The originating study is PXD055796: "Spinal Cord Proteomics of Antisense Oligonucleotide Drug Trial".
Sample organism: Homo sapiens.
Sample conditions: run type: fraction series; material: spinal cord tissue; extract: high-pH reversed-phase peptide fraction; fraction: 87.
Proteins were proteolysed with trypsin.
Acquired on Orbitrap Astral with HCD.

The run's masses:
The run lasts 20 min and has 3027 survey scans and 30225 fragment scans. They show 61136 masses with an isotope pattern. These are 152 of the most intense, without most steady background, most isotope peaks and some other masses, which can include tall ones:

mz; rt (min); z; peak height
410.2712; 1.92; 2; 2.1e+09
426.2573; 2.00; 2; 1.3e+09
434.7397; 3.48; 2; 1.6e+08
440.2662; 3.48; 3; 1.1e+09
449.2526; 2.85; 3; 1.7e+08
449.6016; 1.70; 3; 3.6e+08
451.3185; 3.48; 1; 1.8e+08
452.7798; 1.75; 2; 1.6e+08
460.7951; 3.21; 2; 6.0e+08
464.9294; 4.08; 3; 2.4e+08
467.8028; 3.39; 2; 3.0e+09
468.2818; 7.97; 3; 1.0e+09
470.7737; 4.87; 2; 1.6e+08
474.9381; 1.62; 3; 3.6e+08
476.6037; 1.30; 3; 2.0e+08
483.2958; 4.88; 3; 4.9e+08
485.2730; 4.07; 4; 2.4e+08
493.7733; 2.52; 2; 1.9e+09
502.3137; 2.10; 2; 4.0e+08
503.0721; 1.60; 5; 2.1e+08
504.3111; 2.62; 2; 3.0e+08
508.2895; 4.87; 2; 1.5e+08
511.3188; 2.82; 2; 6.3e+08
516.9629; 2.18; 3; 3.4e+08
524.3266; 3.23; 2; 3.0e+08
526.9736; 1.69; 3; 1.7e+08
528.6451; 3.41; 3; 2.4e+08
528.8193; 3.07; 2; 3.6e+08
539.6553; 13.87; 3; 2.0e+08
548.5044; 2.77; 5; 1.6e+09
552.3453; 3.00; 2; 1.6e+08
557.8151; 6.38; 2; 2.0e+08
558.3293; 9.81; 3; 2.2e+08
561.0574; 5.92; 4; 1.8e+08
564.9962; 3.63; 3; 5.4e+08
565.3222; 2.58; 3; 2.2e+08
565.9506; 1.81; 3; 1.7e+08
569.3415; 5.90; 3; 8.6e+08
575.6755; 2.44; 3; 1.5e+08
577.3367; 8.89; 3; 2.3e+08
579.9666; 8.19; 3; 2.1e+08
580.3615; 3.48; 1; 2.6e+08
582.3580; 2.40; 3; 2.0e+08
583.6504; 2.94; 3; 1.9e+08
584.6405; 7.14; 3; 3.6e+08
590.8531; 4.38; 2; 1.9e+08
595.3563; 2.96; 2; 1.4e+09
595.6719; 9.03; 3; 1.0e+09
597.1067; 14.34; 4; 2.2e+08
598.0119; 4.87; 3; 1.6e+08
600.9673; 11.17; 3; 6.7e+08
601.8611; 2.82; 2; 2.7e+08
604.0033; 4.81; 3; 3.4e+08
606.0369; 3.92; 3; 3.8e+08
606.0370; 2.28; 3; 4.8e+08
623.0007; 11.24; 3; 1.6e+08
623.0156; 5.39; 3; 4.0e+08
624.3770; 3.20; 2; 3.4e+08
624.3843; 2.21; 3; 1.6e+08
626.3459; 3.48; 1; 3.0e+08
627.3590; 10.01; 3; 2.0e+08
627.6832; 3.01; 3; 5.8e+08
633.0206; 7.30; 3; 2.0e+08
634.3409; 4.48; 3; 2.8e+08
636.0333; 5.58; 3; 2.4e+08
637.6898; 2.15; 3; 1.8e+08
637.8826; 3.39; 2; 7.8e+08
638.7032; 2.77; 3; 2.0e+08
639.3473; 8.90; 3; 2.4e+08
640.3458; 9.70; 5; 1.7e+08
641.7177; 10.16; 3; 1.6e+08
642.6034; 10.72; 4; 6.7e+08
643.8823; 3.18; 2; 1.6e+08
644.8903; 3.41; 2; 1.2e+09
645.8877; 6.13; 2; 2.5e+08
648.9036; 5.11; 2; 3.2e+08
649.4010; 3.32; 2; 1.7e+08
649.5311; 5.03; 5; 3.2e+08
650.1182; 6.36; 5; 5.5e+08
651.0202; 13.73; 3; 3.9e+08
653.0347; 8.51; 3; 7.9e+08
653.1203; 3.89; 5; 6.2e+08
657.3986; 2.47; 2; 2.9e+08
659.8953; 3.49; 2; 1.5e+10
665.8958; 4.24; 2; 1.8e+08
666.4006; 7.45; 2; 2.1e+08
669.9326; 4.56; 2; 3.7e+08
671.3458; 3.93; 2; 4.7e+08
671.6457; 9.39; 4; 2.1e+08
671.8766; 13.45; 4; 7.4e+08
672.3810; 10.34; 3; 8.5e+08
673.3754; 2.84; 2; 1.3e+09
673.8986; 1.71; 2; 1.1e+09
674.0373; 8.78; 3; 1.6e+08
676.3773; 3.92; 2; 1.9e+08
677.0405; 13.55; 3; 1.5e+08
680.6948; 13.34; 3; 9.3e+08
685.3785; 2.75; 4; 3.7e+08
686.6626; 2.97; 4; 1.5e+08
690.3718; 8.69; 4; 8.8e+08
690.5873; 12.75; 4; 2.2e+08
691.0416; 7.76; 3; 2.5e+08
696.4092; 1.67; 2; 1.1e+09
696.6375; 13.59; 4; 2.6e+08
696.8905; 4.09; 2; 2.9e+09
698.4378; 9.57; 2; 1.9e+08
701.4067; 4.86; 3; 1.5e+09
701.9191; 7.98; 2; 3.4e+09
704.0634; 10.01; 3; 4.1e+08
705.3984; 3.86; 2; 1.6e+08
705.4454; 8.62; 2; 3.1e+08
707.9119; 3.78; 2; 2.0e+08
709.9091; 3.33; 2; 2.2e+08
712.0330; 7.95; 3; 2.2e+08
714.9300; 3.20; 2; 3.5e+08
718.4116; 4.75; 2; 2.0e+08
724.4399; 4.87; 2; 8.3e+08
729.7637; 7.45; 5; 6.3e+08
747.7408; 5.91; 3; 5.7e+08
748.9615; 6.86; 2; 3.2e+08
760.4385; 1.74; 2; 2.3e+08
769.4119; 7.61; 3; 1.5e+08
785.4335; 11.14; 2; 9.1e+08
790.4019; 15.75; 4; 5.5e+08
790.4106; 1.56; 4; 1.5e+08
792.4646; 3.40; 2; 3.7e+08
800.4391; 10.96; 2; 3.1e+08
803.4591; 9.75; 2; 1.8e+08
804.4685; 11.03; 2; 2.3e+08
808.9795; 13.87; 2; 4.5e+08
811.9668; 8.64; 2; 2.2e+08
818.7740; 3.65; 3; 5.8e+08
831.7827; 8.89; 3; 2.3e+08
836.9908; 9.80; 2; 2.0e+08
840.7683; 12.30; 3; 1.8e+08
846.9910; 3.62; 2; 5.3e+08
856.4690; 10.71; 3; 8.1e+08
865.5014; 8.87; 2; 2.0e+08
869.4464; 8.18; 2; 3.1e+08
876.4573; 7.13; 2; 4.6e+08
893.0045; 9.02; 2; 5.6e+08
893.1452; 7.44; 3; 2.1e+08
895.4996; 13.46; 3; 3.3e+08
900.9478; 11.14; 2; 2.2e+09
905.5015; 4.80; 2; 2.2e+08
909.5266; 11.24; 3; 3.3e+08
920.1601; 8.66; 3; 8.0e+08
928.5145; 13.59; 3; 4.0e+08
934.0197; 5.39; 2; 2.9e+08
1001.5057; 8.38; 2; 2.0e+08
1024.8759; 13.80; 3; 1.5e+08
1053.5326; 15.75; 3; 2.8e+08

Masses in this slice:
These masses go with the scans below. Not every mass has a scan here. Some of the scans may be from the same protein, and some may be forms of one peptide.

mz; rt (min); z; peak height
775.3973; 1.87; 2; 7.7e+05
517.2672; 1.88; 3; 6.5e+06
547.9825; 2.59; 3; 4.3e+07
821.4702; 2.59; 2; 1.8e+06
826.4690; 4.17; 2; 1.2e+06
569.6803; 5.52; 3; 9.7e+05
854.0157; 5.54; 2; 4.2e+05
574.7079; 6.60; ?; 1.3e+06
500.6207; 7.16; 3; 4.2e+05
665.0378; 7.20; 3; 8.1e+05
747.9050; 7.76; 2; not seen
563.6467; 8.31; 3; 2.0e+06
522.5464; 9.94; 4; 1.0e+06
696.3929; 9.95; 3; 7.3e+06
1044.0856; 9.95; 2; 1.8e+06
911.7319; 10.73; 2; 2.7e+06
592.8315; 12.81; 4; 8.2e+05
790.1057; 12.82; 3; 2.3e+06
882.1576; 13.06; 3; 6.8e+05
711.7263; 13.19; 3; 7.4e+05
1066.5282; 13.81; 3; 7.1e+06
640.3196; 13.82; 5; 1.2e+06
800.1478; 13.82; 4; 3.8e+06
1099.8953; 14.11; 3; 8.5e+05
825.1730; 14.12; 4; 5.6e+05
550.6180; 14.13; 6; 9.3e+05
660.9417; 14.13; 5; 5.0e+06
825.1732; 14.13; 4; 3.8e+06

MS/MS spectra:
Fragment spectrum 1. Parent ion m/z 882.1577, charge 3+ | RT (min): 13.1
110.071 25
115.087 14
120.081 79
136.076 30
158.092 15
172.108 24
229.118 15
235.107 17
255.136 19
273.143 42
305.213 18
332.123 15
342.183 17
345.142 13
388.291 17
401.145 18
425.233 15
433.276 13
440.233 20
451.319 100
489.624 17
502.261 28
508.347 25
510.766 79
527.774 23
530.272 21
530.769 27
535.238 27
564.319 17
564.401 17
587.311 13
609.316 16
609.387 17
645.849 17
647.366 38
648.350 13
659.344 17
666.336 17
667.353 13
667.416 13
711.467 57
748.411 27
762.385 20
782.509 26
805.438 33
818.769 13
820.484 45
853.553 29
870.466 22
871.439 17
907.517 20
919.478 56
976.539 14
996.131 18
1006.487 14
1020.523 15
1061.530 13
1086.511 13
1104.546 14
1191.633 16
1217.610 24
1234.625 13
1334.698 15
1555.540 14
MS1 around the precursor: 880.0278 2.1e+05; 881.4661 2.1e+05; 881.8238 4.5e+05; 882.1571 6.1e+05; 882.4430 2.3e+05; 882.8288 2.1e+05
Leading candidate: (tmtpro)-QVDTGN(deam)TGRVLASDAAAFLK(tmtpro) picked at isotope +1
Assignment confidence: 85%
Next best: none
Fragment assignments: y1+ 451.319; imm. F 120.081; y3+ 711.467; b3+ 647.366; b5+ 805.438; y5+ 853.553; b4+ 748.411; y4+ 782.509; b9-NH3+ 1217.610; whole tag 305.213; y2+ 564.401; b9-NH3++ 609.316; b9+ 1234.625; b1+ 433.276; b10++ 667.353; ASDA internal 345.142

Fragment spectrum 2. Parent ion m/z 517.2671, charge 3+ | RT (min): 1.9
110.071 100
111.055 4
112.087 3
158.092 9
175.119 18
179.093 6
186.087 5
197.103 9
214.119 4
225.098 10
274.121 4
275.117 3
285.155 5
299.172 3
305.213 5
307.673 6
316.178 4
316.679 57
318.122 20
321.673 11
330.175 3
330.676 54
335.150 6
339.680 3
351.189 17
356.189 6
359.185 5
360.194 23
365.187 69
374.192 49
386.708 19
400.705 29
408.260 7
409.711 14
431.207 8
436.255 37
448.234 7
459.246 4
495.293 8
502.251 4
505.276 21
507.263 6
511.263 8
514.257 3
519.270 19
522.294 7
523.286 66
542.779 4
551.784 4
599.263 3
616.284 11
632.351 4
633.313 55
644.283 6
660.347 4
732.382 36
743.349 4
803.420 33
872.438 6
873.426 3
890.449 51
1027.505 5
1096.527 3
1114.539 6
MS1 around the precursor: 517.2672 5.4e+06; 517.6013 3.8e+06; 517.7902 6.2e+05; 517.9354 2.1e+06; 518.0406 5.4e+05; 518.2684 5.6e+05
Leading candidate: (tmtpro)-MSHSAVNALC(cam)R
Assignment confidence: 99%
Next best: none
Fragment assignments: imm. H 110.071; b4-H2O++ 365.187; b2+ 523.286; y5+ 633.313; b3++ 330.676; y8+ 890.449; b4++ 374.192; b1+ 436.255; y6+ 732.382; y7+ 803.420; b5-H2O++ 400.705; b2-H2O+ 505.276; y2-NH3+ 318.122; y4+ 519.270; y1+ 175.119; b5++ 409.711; y5-NH3+ 616.284; b3-H2O++ 321.673; SH internal 225.098; y1-NH3+ 158.092; SH-CO internal 197.103; a2+ 495.293; y3-NH3+ 431.207; precursor-H2O+++ 511.263; a1+ 408.260; y3+ 448.234; y8-H2O+ 872.438; b7-H2O++ 507.263; y10+ 1114.539; y2+ 335.150; whole tag 305.213; AVN internal 285.155; NA internal 186.087; y9+ 1027.505; b8++ 551.784; b8-H2O++ 542.779; b6++ 459.246; a3+ 632.351; b3+ 660.347; VN internal 214.119; LC(cam) internal 274.121; imm. R-NH3 112.087; y8-NH3+ 873.426; y10-H2O+ 1096.527; NAL internal 299.172; y9++ 514.257

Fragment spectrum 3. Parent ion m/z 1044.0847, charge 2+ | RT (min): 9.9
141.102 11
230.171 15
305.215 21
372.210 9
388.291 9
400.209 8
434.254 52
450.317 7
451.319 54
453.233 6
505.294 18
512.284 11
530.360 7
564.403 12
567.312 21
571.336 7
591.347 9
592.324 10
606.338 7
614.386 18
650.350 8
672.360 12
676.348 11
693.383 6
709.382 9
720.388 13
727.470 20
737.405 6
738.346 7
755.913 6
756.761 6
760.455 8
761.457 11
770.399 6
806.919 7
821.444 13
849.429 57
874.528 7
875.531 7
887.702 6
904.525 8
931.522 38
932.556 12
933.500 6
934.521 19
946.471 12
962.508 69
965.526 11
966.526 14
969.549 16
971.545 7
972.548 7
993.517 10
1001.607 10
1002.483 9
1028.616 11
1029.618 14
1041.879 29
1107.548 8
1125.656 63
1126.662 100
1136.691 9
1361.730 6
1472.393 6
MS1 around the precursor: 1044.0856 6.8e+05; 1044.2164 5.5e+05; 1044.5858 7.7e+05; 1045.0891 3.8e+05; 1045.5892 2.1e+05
Leading candidate: (tmtpro)-EASQELPPGFLYK(tmtpro)
Assignment confidence: 99%
Next best: none
Fragment assignments: b6+ 962.508; y7+ 1125.656; b5+ 849.429; y1+ 451.319; b1+ 434.254; whole tag 305.215; y3+ 727.470; a6+ 934.521; b2+ 505.294; y2+ 614.386; b4+ 720.388; y6+ 1028.616; PPGFL internal 512.284; b3+ 592.324; y4+ 874.528

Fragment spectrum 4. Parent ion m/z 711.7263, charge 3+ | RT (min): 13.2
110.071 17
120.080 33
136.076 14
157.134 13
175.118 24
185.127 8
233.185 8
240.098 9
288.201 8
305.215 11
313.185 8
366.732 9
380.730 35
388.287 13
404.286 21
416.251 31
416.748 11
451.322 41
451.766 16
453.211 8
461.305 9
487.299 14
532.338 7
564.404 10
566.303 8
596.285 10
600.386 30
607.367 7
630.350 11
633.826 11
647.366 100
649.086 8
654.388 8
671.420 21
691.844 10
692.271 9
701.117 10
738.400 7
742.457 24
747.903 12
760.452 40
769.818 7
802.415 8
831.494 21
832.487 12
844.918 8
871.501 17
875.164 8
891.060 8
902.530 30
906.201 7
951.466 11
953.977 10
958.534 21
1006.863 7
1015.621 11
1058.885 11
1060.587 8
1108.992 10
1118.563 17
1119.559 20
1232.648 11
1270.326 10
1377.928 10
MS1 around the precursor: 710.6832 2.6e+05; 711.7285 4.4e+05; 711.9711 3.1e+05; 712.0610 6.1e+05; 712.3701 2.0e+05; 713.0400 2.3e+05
Leading candidate: (tmtpro)-VGADLAALC(cam)SEAALQAIR
Assignment confidence: 99%
Next best: none
Fragment assignments: b4+ 647.366; b5+ 760.452; y5+ 600.386; b7+ 902.530; y1+ 175.118; y7+ 742.457; b6+ 831.494; b1+ 404.286; y6+ 671.420; y9+ 958.534; y10+ isotope 1119.559; y10+ 1118.563; y8+ 871.501; y4+ 487.299; LA-CO internal 157.134; whole tag 305.215; b8+ 1015.621; b2+ 461.305; ALQ internal 313.185; y2+ 288.201; LA internal 185.127; y6-NH3+ 654.388; b3+ 532.338

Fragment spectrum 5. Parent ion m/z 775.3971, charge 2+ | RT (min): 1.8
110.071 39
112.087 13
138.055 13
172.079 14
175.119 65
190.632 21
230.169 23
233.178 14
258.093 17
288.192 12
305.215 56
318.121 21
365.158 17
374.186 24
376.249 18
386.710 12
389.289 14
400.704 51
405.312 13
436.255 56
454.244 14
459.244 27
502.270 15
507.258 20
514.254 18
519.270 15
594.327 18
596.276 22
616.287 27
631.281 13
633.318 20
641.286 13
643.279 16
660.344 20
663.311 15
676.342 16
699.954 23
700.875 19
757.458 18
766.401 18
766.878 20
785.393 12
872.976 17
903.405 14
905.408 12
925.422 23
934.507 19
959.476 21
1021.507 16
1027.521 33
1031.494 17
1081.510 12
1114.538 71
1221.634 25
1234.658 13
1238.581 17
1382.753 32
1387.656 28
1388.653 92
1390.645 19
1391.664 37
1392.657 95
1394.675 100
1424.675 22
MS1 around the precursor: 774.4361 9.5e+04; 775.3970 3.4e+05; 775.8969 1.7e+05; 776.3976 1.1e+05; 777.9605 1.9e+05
The same neutral mass as scan 2, in a different charge state and at about the same time. Shared peaks include that scan's b3+, b6++, y1+, y4+, y5+, y9+, y9++ and y10+.
Leading candidate: (tmtpro)-MSHSAVNALC(cam)R
Assignment confidence: 99%
Next best: none
Fragment assignments: y10+ 1114.538; y1+ 175.119; whole tag 305.215; b1+ 436.255; b5-H2O++ 400.704; imm. H 110.071; y9+ 1027.521; y5-NH3+ 616.287; b6++ 459.244; y2-NH3+ 318.121; precursor-NH3++ 766.878; b3+ 660.344; b7-H2O++ 507.258; y5+ 633.318; y9++ 514.254; precursor-H2O++ 766.401; y4+ 519.270; imm. R-NH3 112.087

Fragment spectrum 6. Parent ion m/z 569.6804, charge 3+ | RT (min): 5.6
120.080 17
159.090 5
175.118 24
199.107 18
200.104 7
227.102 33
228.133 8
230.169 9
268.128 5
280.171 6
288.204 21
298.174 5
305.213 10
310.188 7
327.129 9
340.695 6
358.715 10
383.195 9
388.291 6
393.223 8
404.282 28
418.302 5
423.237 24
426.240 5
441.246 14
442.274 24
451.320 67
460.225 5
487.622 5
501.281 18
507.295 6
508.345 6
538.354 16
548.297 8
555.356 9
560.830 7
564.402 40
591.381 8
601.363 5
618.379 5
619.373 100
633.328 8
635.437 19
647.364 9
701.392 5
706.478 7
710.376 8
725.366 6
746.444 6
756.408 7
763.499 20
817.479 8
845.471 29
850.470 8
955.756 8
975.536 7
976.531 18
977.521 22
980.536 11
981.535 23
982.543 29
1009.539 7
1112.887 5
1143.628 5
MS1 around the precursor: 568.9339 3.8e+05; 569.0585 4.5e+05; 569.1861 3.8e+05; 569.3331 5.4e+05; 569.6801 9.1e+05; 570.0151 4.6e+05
Leading candidate: (tmtpro)-VSQPEVGAAIK(tmtpro)
Assignment confidence: 99%
Next best: none
Fragment assignments: b3+ 619.373; y1+ 451.320; y2+ 564.402; b5+ 845.471; b1+ 404.282; y5+ 763.499; y3+ 635.437; whole tag 305.213; PEVG internal 383.195; VGA internal 228.133; a3+ 591.381; y4+ 706.478; GAA internal 200.104; b9+ 1143.628; b3-H2O+ 601.363

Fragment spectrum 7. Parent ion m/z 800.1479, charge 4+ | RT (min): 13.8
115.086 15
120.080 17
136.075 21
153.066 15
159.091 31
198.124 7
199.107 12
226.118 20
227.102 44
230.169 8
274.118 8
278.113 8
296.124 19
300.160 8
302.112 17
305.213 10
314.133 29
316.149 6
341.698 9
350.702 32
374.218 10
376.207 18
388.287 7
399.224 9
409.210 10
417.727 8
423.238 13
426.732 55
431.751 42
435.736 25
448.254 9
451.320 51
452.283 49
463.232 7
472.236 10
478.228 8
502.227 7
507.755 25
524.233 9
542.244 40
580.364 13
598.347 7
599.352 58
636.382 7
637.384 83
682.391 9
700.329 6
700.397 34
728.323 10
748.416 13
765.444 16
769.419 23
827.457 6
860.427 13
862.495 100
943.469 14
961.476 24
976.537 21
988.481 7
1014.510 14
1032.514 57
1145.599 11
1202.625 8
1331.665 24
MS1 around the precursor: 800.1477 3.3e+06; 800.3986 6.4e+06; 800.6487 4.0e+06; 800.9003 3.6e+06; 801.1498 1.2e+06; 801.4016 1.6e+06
Leading candidate: (tmtpro)-FFTC(cam)TAIGEPESIDWYNPQGEK(tmtpro)
Assignment confidence: 99%
Next best: none
Fragment assignments: y5+ 862.495; y3+ 637.384; b2+ 599.352; b6+ 1032.514; y1+ 451.320; b1+ 452.283; EP internal 227.102; y5++ 431.751; PESID internal 542.244; b3+ 700.397; imm. W 159.091; PES internal 314.133; b5+ 961.476; b9+ 1331.665; imm. Y 136.075; y6+ 976.537; PQ internal 226.118; PES-H2O internal 296.124; imm. F 120.080; DW internal 302.112; y4+ 765.444; b5-H2O+ 943.469; b6-H2O+ 1014.510; b4+ 860.427; y4-NH3+ 748.416; y2+ 580.364; y5-NH3++ 423.238; EP-CO internal 199.107; b7+ 1145.599; y4-H2O++ 374.218; PESIDW internal 728.323; whole tag 305.213; b3-H2O+ 682.391; YN internal 278.113; DW-CO internal 274.118; b8+ 1202.625; PQ-CO internal 198.124; SIDW internal 502.227; SID internal 316.149

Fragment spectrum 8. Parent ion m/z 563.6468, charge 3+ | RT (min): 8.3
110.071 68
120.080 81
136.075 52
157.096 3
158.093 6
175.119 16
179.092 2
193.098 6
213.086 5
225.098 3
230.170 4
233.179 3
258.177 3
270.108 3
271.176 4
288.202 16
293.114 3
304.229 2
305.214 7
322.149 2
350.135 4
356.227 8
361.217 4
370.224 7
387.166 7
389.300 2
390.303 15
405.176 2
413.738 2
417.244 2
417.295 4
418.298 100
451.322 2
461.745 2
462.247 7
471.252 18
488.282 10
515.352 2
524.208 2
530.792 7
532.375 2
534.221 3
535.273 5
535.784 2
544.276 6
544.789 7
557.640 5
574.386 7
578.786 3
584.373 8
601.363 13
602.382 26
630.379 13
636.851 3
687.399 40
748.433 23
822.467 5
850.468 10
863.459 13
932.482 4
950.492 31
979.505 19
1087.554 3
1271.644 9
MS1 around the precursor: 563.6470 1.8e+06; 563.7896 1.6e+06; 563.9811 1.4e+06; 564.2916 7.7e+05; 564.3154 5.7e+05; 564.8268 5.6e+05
Leading candidate: (tmtpro)-LPSHSDFLAELR
Assignment confidence: 99%
Next best: none
Fragment assignments: b1+ 418.298; imm. F 120.080; imm. H 110.071; y8+ 950.492; b3+ 602.382; y6+ 748.433; b6++ 471.252; y1+ 175.119; y2+ 288.202; a1+ 390.303; y7+ 863.459; y5+ 601.363; y4+ 488.282; y11+ 1271.644; b3-H2O+ 584.373; b4++ 370.224; whole tag 305.214; b6-H2O++ 462.247; a3+ 574.386; b7++ 544.789; y1-NH3+ 158.093; y9++ 544.276; y9-H2O++ 535.273; precursor-H2O+++ 557.640; SDF internal 350.135; y2-NH3+ 271.176; b4-H2O++ 361.217; y8-H2O+ 932.482; y9+ 1087.554; SH internal 225.098; b9++ 636.851; y10-H2O++ 578.786; y3+ 417.244; b2+ 515.352; b7-H2O++ 535.784; PSHSD internal 524.208; PSH internal 322.149; b5++ 413.738

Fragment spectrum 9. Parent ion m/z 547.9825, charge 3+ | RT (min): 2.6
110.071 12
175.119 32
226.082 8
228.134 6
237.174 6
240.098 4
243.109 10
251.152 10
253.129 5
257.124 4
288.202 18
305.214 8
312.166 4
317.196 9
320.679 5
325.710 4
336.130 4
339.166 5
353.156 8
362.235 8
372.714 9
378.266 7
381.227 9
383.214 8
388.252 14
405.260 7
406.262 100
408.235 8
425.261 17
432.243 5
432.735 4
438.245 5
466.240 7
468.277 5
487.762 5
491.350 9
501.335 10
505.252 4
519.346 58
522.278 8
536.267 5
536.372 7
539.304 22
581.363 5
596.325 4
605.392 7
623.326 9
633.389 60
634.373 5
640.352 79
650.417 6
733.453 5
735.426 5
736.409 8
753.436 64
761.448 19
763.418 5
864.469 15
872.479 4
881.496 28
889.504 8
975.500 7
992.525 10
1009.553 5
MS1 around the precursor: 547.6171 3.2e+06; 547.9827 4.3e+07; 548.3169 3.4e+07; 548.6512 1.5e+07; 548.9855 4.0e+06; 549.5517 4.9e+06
Leading candidate: (tmtpro)-TLNQQLTNHIR
Assignment confidence: 99%
Next best: none
Fragment assignments: b1+ 406.262; y5+ 640.352; y6+ 753.436; b3+ 633.389; b2+ 519.346; y1+ 175.119; y7+ 881.496; y4+ 539.304; b4+ 761.448; y2+ 288.202; y3+ 425.261; y7-NH3+ 864.469; imm. H 110.071; y8-NH3+ 992.525; HI internal 251.152; b2-H2O+ 501.335; NQ internal 243.109; a2+ 491.350; y5-NH3+ 623.326; y3-NH3+ 408.235; y6-NH3+ 736.409; whole tag 305.214; TNH internal 353.156; y4-NH3+ 522.278; b5+ 889.504; a1+ 378.266; LTNH internal 466.240; a3+ 605.392; LN internal 228.134; y8+ 1009.553; y6-H2O+ 735.426; y5++ 320.679; y7-H2O++ 432.243; a4+ 733.453; b5-NH3+ 872.479; y7-NH3++ 432.735; QQ internal 257.124; y5-NH3++ 312.166

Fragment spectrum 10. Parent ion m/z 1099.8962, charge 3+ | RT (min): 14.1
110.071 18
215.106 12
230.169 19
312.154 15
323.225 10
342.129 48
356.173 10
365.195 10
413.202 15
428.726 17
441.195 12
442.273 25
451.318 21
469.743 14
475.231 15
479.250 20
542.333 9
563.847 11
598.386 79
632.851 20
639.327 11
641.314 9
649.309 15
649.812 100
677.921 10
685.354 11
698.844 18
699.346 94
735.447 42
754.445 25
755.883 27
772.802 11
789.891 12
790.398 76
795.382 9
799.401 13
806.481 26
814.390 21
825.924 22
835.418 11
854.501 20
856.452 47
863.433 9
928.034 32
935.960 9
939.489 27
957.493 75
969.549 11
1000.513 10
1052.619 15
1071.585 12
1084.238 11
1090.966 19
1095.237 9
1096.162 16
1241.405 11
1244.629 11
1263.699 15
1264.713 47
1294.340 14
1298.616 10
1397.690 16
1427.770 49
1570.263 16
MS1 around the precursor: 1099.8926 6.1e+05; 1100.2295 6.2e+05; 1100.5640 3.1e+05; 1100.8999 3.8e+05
Leading candidate: (tmtpro)-HGEEVTPEDVLSAAMYPDVFAHFK(tmtpro)
Assignment confidence: 99%
Next best: none
Fragment assignments: b9++ 649.812; b10++ 699.346; y2+ 598.386; b12-H2O++ 790.398; b6+ 957.493; y9+ 1427.770; PED internal 342.129; b5+ 856.452; y3+ 735.447; b11++ 755.883; b6-H2O+ 939.489; y4+ 806.481; b1+ 442.273; b13-H2O++ 825.924; y1+ 451.318; y8++ 632.851; b6++ 479.250; imm. H 110.071; b5++ 428.726; b10+ 1397.690; y6+ 1052.619; PDV internal 312.154; b12++ 799.401; PEDV internal 441.195; b9+ 1298.616; FAH internal 356.173; PEDVLS internal 641.314; b15++ 935.960

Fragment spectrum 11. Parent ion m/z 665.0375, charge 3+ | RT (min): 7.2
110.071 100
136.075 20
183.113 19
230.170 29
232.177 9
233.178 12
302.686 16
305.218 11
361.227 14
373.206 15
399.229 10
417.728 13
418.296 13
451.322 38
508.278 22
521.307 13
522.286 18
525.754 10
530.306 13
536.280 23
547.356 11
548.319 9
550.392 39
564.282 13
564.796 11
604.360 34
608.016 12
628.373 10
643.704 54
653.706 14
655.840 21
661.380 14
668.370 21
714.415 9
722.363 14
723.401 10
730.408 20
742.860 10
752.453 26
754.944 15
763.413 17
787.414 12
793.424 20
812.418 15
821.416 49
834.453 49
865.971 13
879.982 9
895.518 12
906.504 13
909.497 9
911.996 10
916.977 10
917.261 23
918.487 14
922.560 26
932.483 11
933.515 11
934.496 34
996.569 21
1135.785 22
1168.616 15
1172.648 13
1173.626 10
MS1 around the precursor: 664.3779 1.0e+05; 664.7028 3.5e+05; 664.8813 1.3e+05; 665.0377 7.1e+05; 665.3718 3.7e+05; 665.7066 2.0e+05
Leading candidate: (tmtpro)-DLAGC(cam)IHGLSN(deam)VK(tmtpro)
Assignment confidence: 98%
Next best: none
Fragment assignments: imm. H 110.071; b5+ 821.416; y2+ 550.392; y1+ 451.322; b6+ 934.496; b3+ 604.360; y4+ 752.453; y6+ 922.560; b7++ 536.280; b10-H2O++ 655.840; a5+ 793.424; b4+ 661.380; b11++ 722.363; y7++ 530.306; a6+ 906.504; y7-H2O++ 521.307; b8++ 564.796

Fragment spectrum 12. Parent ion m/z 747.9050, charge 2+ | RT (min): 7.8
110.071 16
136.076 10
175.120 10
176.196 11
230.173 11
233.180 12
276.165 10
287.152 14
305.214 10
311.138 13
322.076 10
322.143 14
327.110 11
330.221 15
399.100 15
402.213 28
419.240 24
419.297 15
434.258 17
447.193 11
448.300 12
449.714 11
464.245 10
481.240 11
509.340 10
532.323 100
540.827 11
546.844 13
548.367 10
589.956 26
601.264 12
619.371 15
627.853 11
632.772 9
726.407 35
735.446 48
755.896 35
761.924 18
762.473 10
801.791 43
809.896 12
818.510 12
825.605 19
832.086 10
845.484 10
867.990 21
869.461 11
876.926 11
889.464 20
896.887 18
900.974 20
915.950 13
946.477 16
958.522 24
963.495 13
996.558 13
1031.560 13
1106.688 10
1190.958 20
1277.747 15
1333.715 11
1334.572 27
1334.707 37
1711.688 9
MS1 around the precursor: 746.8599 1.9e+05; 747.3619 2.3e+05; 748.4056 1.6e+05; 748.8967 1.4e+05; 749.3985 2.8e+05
Leading candidate: (tmtpro)-C(cam)QGVVDIPFR
Assignment confidence: 90%
Next best: none
Fragment assignments: y4+ 532.323; y3-NH3+ 402.213; y3+ 419.240; b6-NH3+ 946.477; b6+ 963.495; whole tag 305.214; y1+ 175.120; y7+ 845.484

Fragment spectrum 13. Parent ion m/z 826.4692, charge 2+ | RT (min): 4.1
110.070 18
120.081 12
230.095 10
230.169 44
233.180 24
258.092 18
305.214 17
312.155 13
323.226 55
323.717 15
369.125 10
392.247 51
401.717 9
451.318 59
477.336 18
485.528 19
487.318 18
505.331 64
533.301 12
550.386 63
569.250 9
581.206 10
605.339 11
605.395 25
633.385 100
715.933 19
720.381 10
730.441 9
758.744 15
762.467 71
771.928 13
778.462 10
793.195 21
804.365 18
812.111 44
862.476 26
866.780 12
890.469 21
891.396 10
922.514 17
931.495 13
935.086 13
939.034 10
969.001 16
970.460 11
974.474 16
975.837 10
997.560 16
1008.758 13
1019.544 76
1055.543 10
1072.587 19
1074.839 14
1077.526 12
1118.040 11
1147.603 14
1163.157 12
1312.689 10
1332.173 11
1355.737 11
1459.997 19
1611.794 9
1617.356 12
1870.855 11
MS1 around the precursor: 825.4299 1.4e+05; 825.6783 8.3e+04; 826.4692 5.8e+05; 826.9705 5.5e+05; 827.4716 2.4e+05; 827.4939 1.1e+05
Leading candidate: (tmtpro)-SIQPC(cam)PDVK(tmtpro)
Assignment confidence: 99%
Next best: none
Fragment assignments: b3+ 633.385; y6+ 1019.544; y4+ 762.467; b2+ 505.331; y2+ 550.386; y1+ 451.318; b1+ 392.247; a5+ 862.476; a3+ 605.395; b5+ 890.469; a2+ 477.336; b2-H2O+ 487.318; whole tag 305.214; y7+ 1147.603; PDV internal 312.155; b4+ 730.441

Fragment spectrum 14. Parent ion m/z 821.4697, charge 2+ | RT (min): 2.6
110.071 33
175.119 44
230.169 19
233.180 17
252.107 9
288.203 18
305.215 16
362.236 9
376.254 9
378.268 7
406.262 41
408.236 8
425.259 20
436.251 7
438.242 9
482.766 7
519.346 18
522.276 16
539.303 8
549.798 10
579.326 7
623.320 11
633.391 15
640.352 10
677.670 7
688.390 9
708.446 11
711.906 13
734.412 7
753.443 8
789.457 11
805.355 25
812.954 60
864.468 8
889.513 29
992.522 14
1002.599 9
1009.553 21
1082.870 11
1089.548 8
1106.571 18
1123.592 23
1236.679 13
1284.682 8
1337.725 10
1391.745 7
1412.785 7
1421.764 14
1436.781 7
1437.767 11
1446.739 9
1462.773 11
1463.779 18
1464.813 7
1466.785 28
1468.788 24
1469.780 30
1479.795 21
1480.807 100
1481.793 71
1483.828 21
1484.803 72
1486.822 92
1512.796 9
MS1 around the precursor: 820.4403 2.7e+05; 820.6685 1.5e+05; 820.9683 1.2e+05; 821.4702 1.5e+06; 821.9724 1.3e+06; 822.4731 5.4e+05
The same neutral mass as scan 9, at another charge and at about the same time. Shared peaks include scan 9's b5+, y1+, y2+, y3+, y4+, y5+, y6+ and y8+.
Leading candidate: (tmtpro)-TLNQQLTNHIR
Assignment confidence: 99%
Next best: none
Fragment assignments: precursor-NH3++ 812.954; y1+ 175.119; b1+ 406.262; imm. H 110.071; b5+ 889.513; y9+ 1123.592; y8+ 1009.553; y3+ 425.259; y2+ 288.203; b2+ 519.346; y9-NH3+ 1106.571; y4-NH3+ 522.276; whole tag 305.215; b3+ 633.391; y8-NH3+ 992.522; y10+ 1236.679; y5-NH3+ 623.320; y5+ 640.352; b9-NH3+ 1337.725; b6+ 1002.599; y3-NH3+ 408.236; y7-NH3+ 864.468; y4+ 539.303; y6+ 753.443; b10++ 734.412; a1+ 378.268

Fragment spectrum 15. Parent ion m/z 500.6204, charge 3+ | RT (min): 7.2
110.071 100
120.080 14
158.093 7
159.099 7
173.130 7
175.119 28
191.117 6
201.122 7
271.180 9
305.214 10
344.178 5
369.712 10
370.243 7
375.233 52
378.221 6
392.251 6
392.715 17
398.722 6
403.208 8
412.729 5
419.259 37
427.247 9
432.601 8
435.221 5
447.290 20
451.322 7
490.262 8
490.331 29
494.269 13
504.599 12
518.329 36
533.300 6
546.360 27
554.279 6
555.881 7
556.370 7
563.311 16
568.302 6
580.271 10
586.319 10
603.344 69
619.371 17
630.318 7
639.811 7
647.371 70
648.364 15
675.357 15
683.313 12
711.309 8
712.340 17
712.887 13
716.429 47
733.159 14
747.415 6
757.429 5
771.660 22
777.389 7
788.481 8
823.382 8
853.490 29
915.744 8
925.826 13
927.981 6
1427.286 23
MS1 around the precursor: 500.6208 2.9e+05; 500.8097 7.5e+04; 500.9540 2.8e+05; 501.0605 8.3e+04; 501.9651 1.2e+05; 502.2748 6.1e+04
Leading candidate: (tmtpro)-NVEHIIDSLR
Assignment confidence: 99%
Next best: none
Fragment assignments: imm. H 110.071; b3+ 647.371; y5+ 603.344; y3+ 375.233; y6+ 716.429; b1+ 419.259; b2+ 518.329; a2+ 490.331; y7+ 853.490; y1+ 175.119; a3+ 619.371; b4++ 392.715; b7++ 563.311; y5-NH3+ 586.319; whole tag 305.214; y7++ 427.247; y2-NH3+ 271.180; y4+ 490.262; y1-NH3+ 158.093; SL-CO internal 173.130; SL internal 201.122
Probable co-eluting peptide: (tmtpro)-AAVLEAM(ox)TAFR/3 at m/z 500.61, with b2+ 447.290; y4+ 494.269; b3+ 546.360; y6+ 712.340; b5+ 788.481

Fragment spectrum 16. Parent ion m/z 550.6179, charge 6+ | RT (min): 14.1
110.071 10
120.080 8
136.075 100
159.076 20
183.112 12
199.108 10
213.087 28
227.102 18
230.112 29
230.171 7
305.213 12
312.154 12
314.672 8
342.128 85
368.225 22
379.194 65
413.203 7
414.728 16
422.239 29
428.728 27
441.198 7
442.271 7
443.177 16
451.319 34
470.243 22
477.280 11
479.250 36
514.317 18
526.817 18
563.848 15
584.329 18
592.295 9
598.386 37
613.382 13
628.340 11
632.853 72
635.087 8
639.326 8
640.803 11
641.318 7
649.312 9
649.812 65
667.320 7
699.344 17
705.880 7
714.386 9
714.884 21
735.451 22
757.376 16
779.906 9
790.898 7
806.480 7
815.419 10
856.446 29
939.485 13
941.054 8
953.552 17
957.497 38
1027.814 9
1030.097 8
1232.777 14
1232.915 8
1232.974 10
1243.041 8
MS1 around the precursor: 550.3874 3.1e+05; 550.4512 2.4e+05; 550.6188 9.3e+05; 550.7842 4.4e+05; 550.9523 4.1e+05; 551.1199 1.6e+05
Leading candidate: (tmtpro)-HGEEVTPEDVLSAAMYPDVFAHFK(tmtpro) picked at isotope +1
Assignment confidence: 99%
Next best: none
Fragment assignments: imm. Y 136.075; PED internal 342.128; y8++ 632.853; b4++ 379.194; b9++ 649.812; b6+ 957.497; y2+ 598.386; b6++ 479.250; y1+ 451.319; y8+++ 422.239; SAA internal 230.112; b5+ 856.446; PD internal 213.087; b5++ 428.728; b6-H2O++ 470.243; y3+ 735.451; y3++ 368.225; y9++ isotope 714.884; SA internal 159.076; PE internal 227.102; y6++ 526.817; y7++ 584.329; b10++ 699.344; y5+ 953.552; TPED internal 443.177; b4+ 757.376; b6-H2O+ 939.485; whole tag 305.213; PDV internal 312.154; b3+ 628.340; b9-H2O++ 640.803; y5++ 477.280; TP internal 199.108; imm. H 110.071; y11++ 815.419; y10++ 779.906; y9++ 714.386; b8++ 592.295; b3++ 314.672; imm. F 120.080; y4+ 806.480; PEDV internal 441.198; PDVFAH internal 667.320; b1+ 442.271; y9-NH3++ 705.880; PEDVLS internal 641.318

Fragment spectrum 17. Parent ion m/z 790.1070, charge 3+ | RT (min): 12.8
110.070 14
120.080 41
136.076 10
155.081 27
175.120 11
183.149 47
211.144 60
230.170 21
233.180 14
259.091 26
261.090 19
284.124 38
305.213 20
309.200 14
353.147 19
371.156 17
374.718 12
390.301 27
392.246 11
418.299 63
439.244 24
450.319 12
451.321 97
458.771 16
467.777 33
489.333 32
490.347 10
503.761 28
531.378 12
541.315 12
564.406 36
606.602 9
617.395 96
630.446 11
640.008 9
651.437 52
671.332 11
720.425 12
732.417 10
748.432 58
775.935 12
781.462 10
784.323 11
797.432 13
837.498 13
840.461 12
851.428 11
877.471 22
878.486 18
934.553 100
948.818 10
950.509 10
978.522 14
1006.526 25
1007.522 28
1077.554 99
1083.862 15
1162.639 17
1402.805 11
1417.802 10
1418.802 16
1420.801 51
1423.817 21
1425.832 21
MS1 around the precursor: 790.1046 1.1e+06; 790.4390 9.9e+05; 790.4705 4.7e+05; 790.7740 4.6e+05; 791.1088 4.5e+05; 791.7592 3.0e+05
Leading candidate: (tmtpro)-LAQMEEAPLFPGESIK(tmtpro)
Assignment confidence: 99%
Next best: none
Fragment assignments: y6+ 934.553; b7+ 1077.554; y1+ 451.321; b3+ 617.395; b1+ 418.299; PL internal 211.144; b4+ 748.432; y3+ 651.437; PL-CO internal 183.149; imm. F 120.080; PGE internal 284.124; y2+ 564.406; y6++ 467.777; b2+ 489.333; b6+ isotope 1007.522; a1+ 390.301; PG internal 155.081; EE internal 259.091; b6+ 1006.526; b5+ 877.471; whole tag 305.213; ME internal 261.090; PGES internal 371.156; y6-H2O++ 458.771; a6+ 978.522; y5+ 837.498; y7++ 541.315

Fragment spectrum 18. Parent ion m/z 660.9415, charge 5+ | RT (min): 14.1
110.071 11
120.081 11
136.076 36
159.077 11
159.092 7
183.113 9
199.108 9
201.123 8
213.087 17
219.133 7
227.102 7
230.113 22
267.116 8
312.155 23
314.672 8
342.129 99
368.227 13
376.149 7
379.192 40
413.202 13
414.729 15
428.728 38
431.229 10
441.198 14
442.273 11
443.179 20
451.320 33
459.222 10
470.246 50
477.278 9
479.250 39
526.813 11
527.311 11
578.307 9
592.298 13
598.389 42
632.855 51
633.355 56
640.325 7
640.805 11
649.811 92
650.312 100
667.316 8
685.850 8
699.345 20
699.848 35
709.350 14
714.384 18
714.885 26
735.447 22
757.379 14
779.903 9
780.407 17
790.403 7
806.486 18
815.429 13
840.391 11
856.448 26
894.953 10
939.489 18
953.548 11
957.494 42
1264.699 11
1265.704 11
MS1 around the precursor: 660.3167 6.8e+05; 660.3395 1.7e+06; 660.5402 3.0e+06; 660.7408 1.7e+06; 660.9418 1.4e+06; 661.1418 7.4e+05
Leading candidate: (tmtpro)-HGEEVTPEDVLSAAMYPDVFAHFK(tmtpro) picked at isotope +3
Assignment confidence: 99%
Next best: none
Fragment assignments: b9++ isotope 650.312; PED internal 342.129; b9++ 649.811; y8++ isotope 633.355; y8++ 632.855; b6-H2O++ 470.246; y2+ 598.389; b6+ 957.494; b4++ 379.192; b6++ 479.250; b5++ 428.728; imm. Y 136.076; b10++ isotope 699.848; y1+ 451.320; y9++ isotope 714.885; b5+ 856.448; PDV internal 312.155; y3+ 735.447; SAA internal 230.113; b10++ 699.345; TPED internal 443.179; b6-H2O+ 939.489; y4+ 806.486; y9++ 714.384; PD internal 213.087; y10++ isotope 780.407; b4+ 757.379; PEDV internal 441.198; b8++ 592.298; y11++ 815.429; y3++ 368.227; SA internal 159.077; y6++ isotope 527.311; imm. H 110.071; b1+ 442.273; b9-H2O++ 640.805; y6++ 526.813; y8+ isotope 1265.704; y5+ 953.548; imm. F 120.081; y8+ 1264.699; PDVF internal 459.222; y5++ 477.278; y10++ 779.903; TP internal 199.108; VT-H2O internal 183.113; b3++ 314.672; VT internal 201.123; PDVFAH internal 667.316; PE internal 227.102; b12-H2O++ 790.403; YPD internal 376.149

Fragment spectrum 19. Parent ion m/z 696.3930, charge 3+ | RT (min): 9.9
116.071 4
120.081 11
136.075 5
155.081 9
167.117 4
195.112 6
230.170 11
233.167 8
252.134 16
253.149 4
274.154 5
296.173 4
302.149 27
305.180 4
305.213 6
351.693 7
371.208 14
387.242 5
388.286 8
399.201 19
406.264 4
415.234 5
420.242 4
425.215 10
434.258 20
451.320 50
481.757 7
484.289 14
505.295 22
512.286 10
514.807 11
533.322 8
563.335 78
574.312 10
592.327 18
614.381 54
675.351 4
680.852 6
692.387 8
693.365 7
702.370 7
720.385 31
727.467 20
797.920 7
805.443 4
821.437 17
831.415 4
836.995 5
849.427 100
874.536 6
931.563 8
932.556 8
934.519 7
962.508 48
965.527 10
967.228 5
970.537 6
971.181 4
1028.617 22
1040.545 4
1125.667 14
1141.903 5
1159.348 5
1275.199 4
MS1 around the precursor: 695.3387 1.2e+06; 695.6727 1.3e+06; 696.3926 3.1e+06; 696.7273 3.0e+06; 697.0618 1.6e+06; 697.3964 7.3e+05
The same neutral mass as scan 3, in a different charge state and at about the same time. Shared peaks include that scan's b5+, b6+, y1+, y2+, y3+, y4+, y6+ and y7+.
Leading candidate: (tmtpro)-EASQELPPGFLYK(tmtpro)
Assignment confidence: 99%
Next best: none
Fragment assignments: b5+ 849.427; y7++ 563.335; y2+ 614.381; y1+ 451.320; b6+ 962.508; b4+ 720.385; PGF internal 302.149; b2+ 505.295; y6+ 1028.617; y3+ 727.467; b1+ 434.258; PPGF internal 399.201; b3+ 592.327; a5+ 821.437; PPG internal 252.134; y7+ 1125.667; imm. F 120.081; y6++ 514.807; b3-H2O+ 574.312; PPGFL internal 512.286; PG internal 155.081; a4+ 692.387; y5+ 931.563; a6+ 934.519; b4-H2O+ 702.370; PP internal 195.112; y4+ 874.536; whole tag 305.213; imm. Y 136.075; PGFL internal 415.234; b5-H2O+ 831.415; PPGFLY internal 675.351; PP-CO internal 167.117; a1+ 406.264

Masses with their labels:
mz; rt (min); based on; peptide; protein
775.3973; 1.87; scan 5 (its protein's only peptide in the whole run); (tmtpro)-MSHSAVNALC(cam)R; DIP2B (rests on one peptide)
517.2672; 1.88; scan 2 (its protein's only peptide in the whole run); (tmtpro)-MSHSAVNALC(cam)R; DIP2B (rests on one peptide)
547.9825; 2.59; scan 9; (tmtpro)-TLNQQLTNHIR; DNM2
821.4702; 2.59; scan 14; (tmtpro)-TLNQQLTNHIR; DNM2
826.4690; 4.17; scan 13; (tmtpro)-SIQPC(cam)PDVK(tmtpro); VCP
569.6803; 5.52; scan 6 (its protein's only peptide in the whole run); (tmtpro)-VSQPEVGAAIK(tmtpro); TERF2IP (rests on one peptide)
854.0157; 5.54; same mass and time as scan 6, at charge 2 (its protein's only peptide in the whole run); (tmtpro)-VSQPEVGAAIK(tmtpro); TERF2IP (rests on one peptide)
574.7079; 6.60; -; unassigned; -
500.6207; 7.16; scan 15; (tmtpro)-NVEHIIDSLR; NADK2
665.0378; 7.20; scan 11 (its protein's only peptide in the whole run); (tmtpro)-DLAGC(cam)IHGLSN(deam)VK(tmtpro); IDH2 (rests on one peptide)
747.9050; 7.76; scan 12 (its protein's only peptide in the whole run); (tmtpro)-C(cam)QGVVDIPFR; EXD2 (rests on one peptide)
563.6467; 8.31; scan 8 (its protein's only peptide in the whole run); (tmtpro)-LPSHSDFLAELR; ITGAM (rests on one peptide)
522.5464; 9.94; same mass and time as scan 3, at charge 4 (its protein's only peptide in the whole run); (tmtpro)-EASQELPPGFLYK(tmtpro); AMPH (rests on one peptide)
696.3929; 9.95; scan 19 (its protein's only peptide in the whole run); (tmtpro)-EASQELPPGFLYK(tmtpro); AMPH (rests on one peptide)
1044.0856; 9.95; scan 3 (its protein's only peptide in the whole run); (tmtpro)-EASQELPPGFLYK(tmtpro); AMPH (rests on one peptide)
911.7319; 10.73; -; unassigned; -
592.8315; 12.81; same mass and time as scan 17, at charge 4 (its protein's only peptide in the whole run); (tmtpro)-LAQMEEAPLFPGESIK(tmtpro); MTMR1 (rests on one peptide)
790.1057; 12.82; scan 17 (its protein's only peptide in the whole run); (tmtpro)-LAQMEEAPLFPGESIK(tmtpro); MTMR1 (rests on one peptide)
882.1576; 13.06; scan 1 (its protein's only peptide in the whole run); (tmtpro)-QVDTGN(deam)TGRVLASDAAAFLK(tmtpro) picked at isotope +1; EPS15 (rests on one peptide)
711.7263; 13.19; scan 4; (tmtpro)-VGADLAALC(cam)SEAALQAIR; VCP
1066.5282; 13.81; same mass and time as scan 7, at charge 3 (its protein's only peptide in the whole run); (tmtpro)-FFTC(cam)TAIGEPESIDWYNPQGEK(tmtpro); NCAM2 (rests on one peptide)
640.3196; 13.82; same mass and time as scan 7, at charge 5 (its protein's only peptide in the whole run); (tmtpro)-FFTC(cam)TAIGEPESIDWYNPQGEK(tmtpro); NCAM2 (rests on one peptide)
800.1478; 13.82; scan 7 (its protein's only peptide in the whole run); (tmtpro)-FFTC(cam)TAIGEPESIDWYNPQGEK(tmtpro); NCAM2 (rests on one peptide)
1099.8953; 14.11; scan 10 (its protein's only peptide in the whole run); (tmtpro)-HGEEVTPEDVLSAAMYPDVFAHFK(tmtpro); PC (rests on one peptide)
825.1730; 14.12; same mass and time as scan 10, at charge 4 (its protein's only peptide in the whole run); (tmtpro)-HGEEVTPEDVLSAAMYPDVFAHFK(tmtpro); PC (rests on one peptide)
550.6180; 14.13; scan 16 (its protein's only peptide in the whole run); (tmtpro)-HGEEVTPEDVLSAAMYPDVFAHFK(tmtpro) picked at isotope +1; PC (rests on one peptide)
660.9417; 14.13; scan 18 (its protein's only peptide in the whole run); (tmtpro)-HGEEVTPEDVLSAAMYPDVFAHFK(tmtpro) picked at isotope +3; PC (rests on one peptide)
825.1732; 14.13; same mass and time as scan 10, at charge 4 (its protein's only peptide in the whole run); (tmtpro)-HGEEVTPEDVLSAAMYPDVFAHFK(tmtpro); PC (rests on one peptide)

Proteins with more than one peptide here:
- Scans 4 and 13: 2 peptides of Transitional endoplasmic reticulum ATPase (VCP, P55072). These scans cover residues 101-109 and 407-424 of its 806 residues.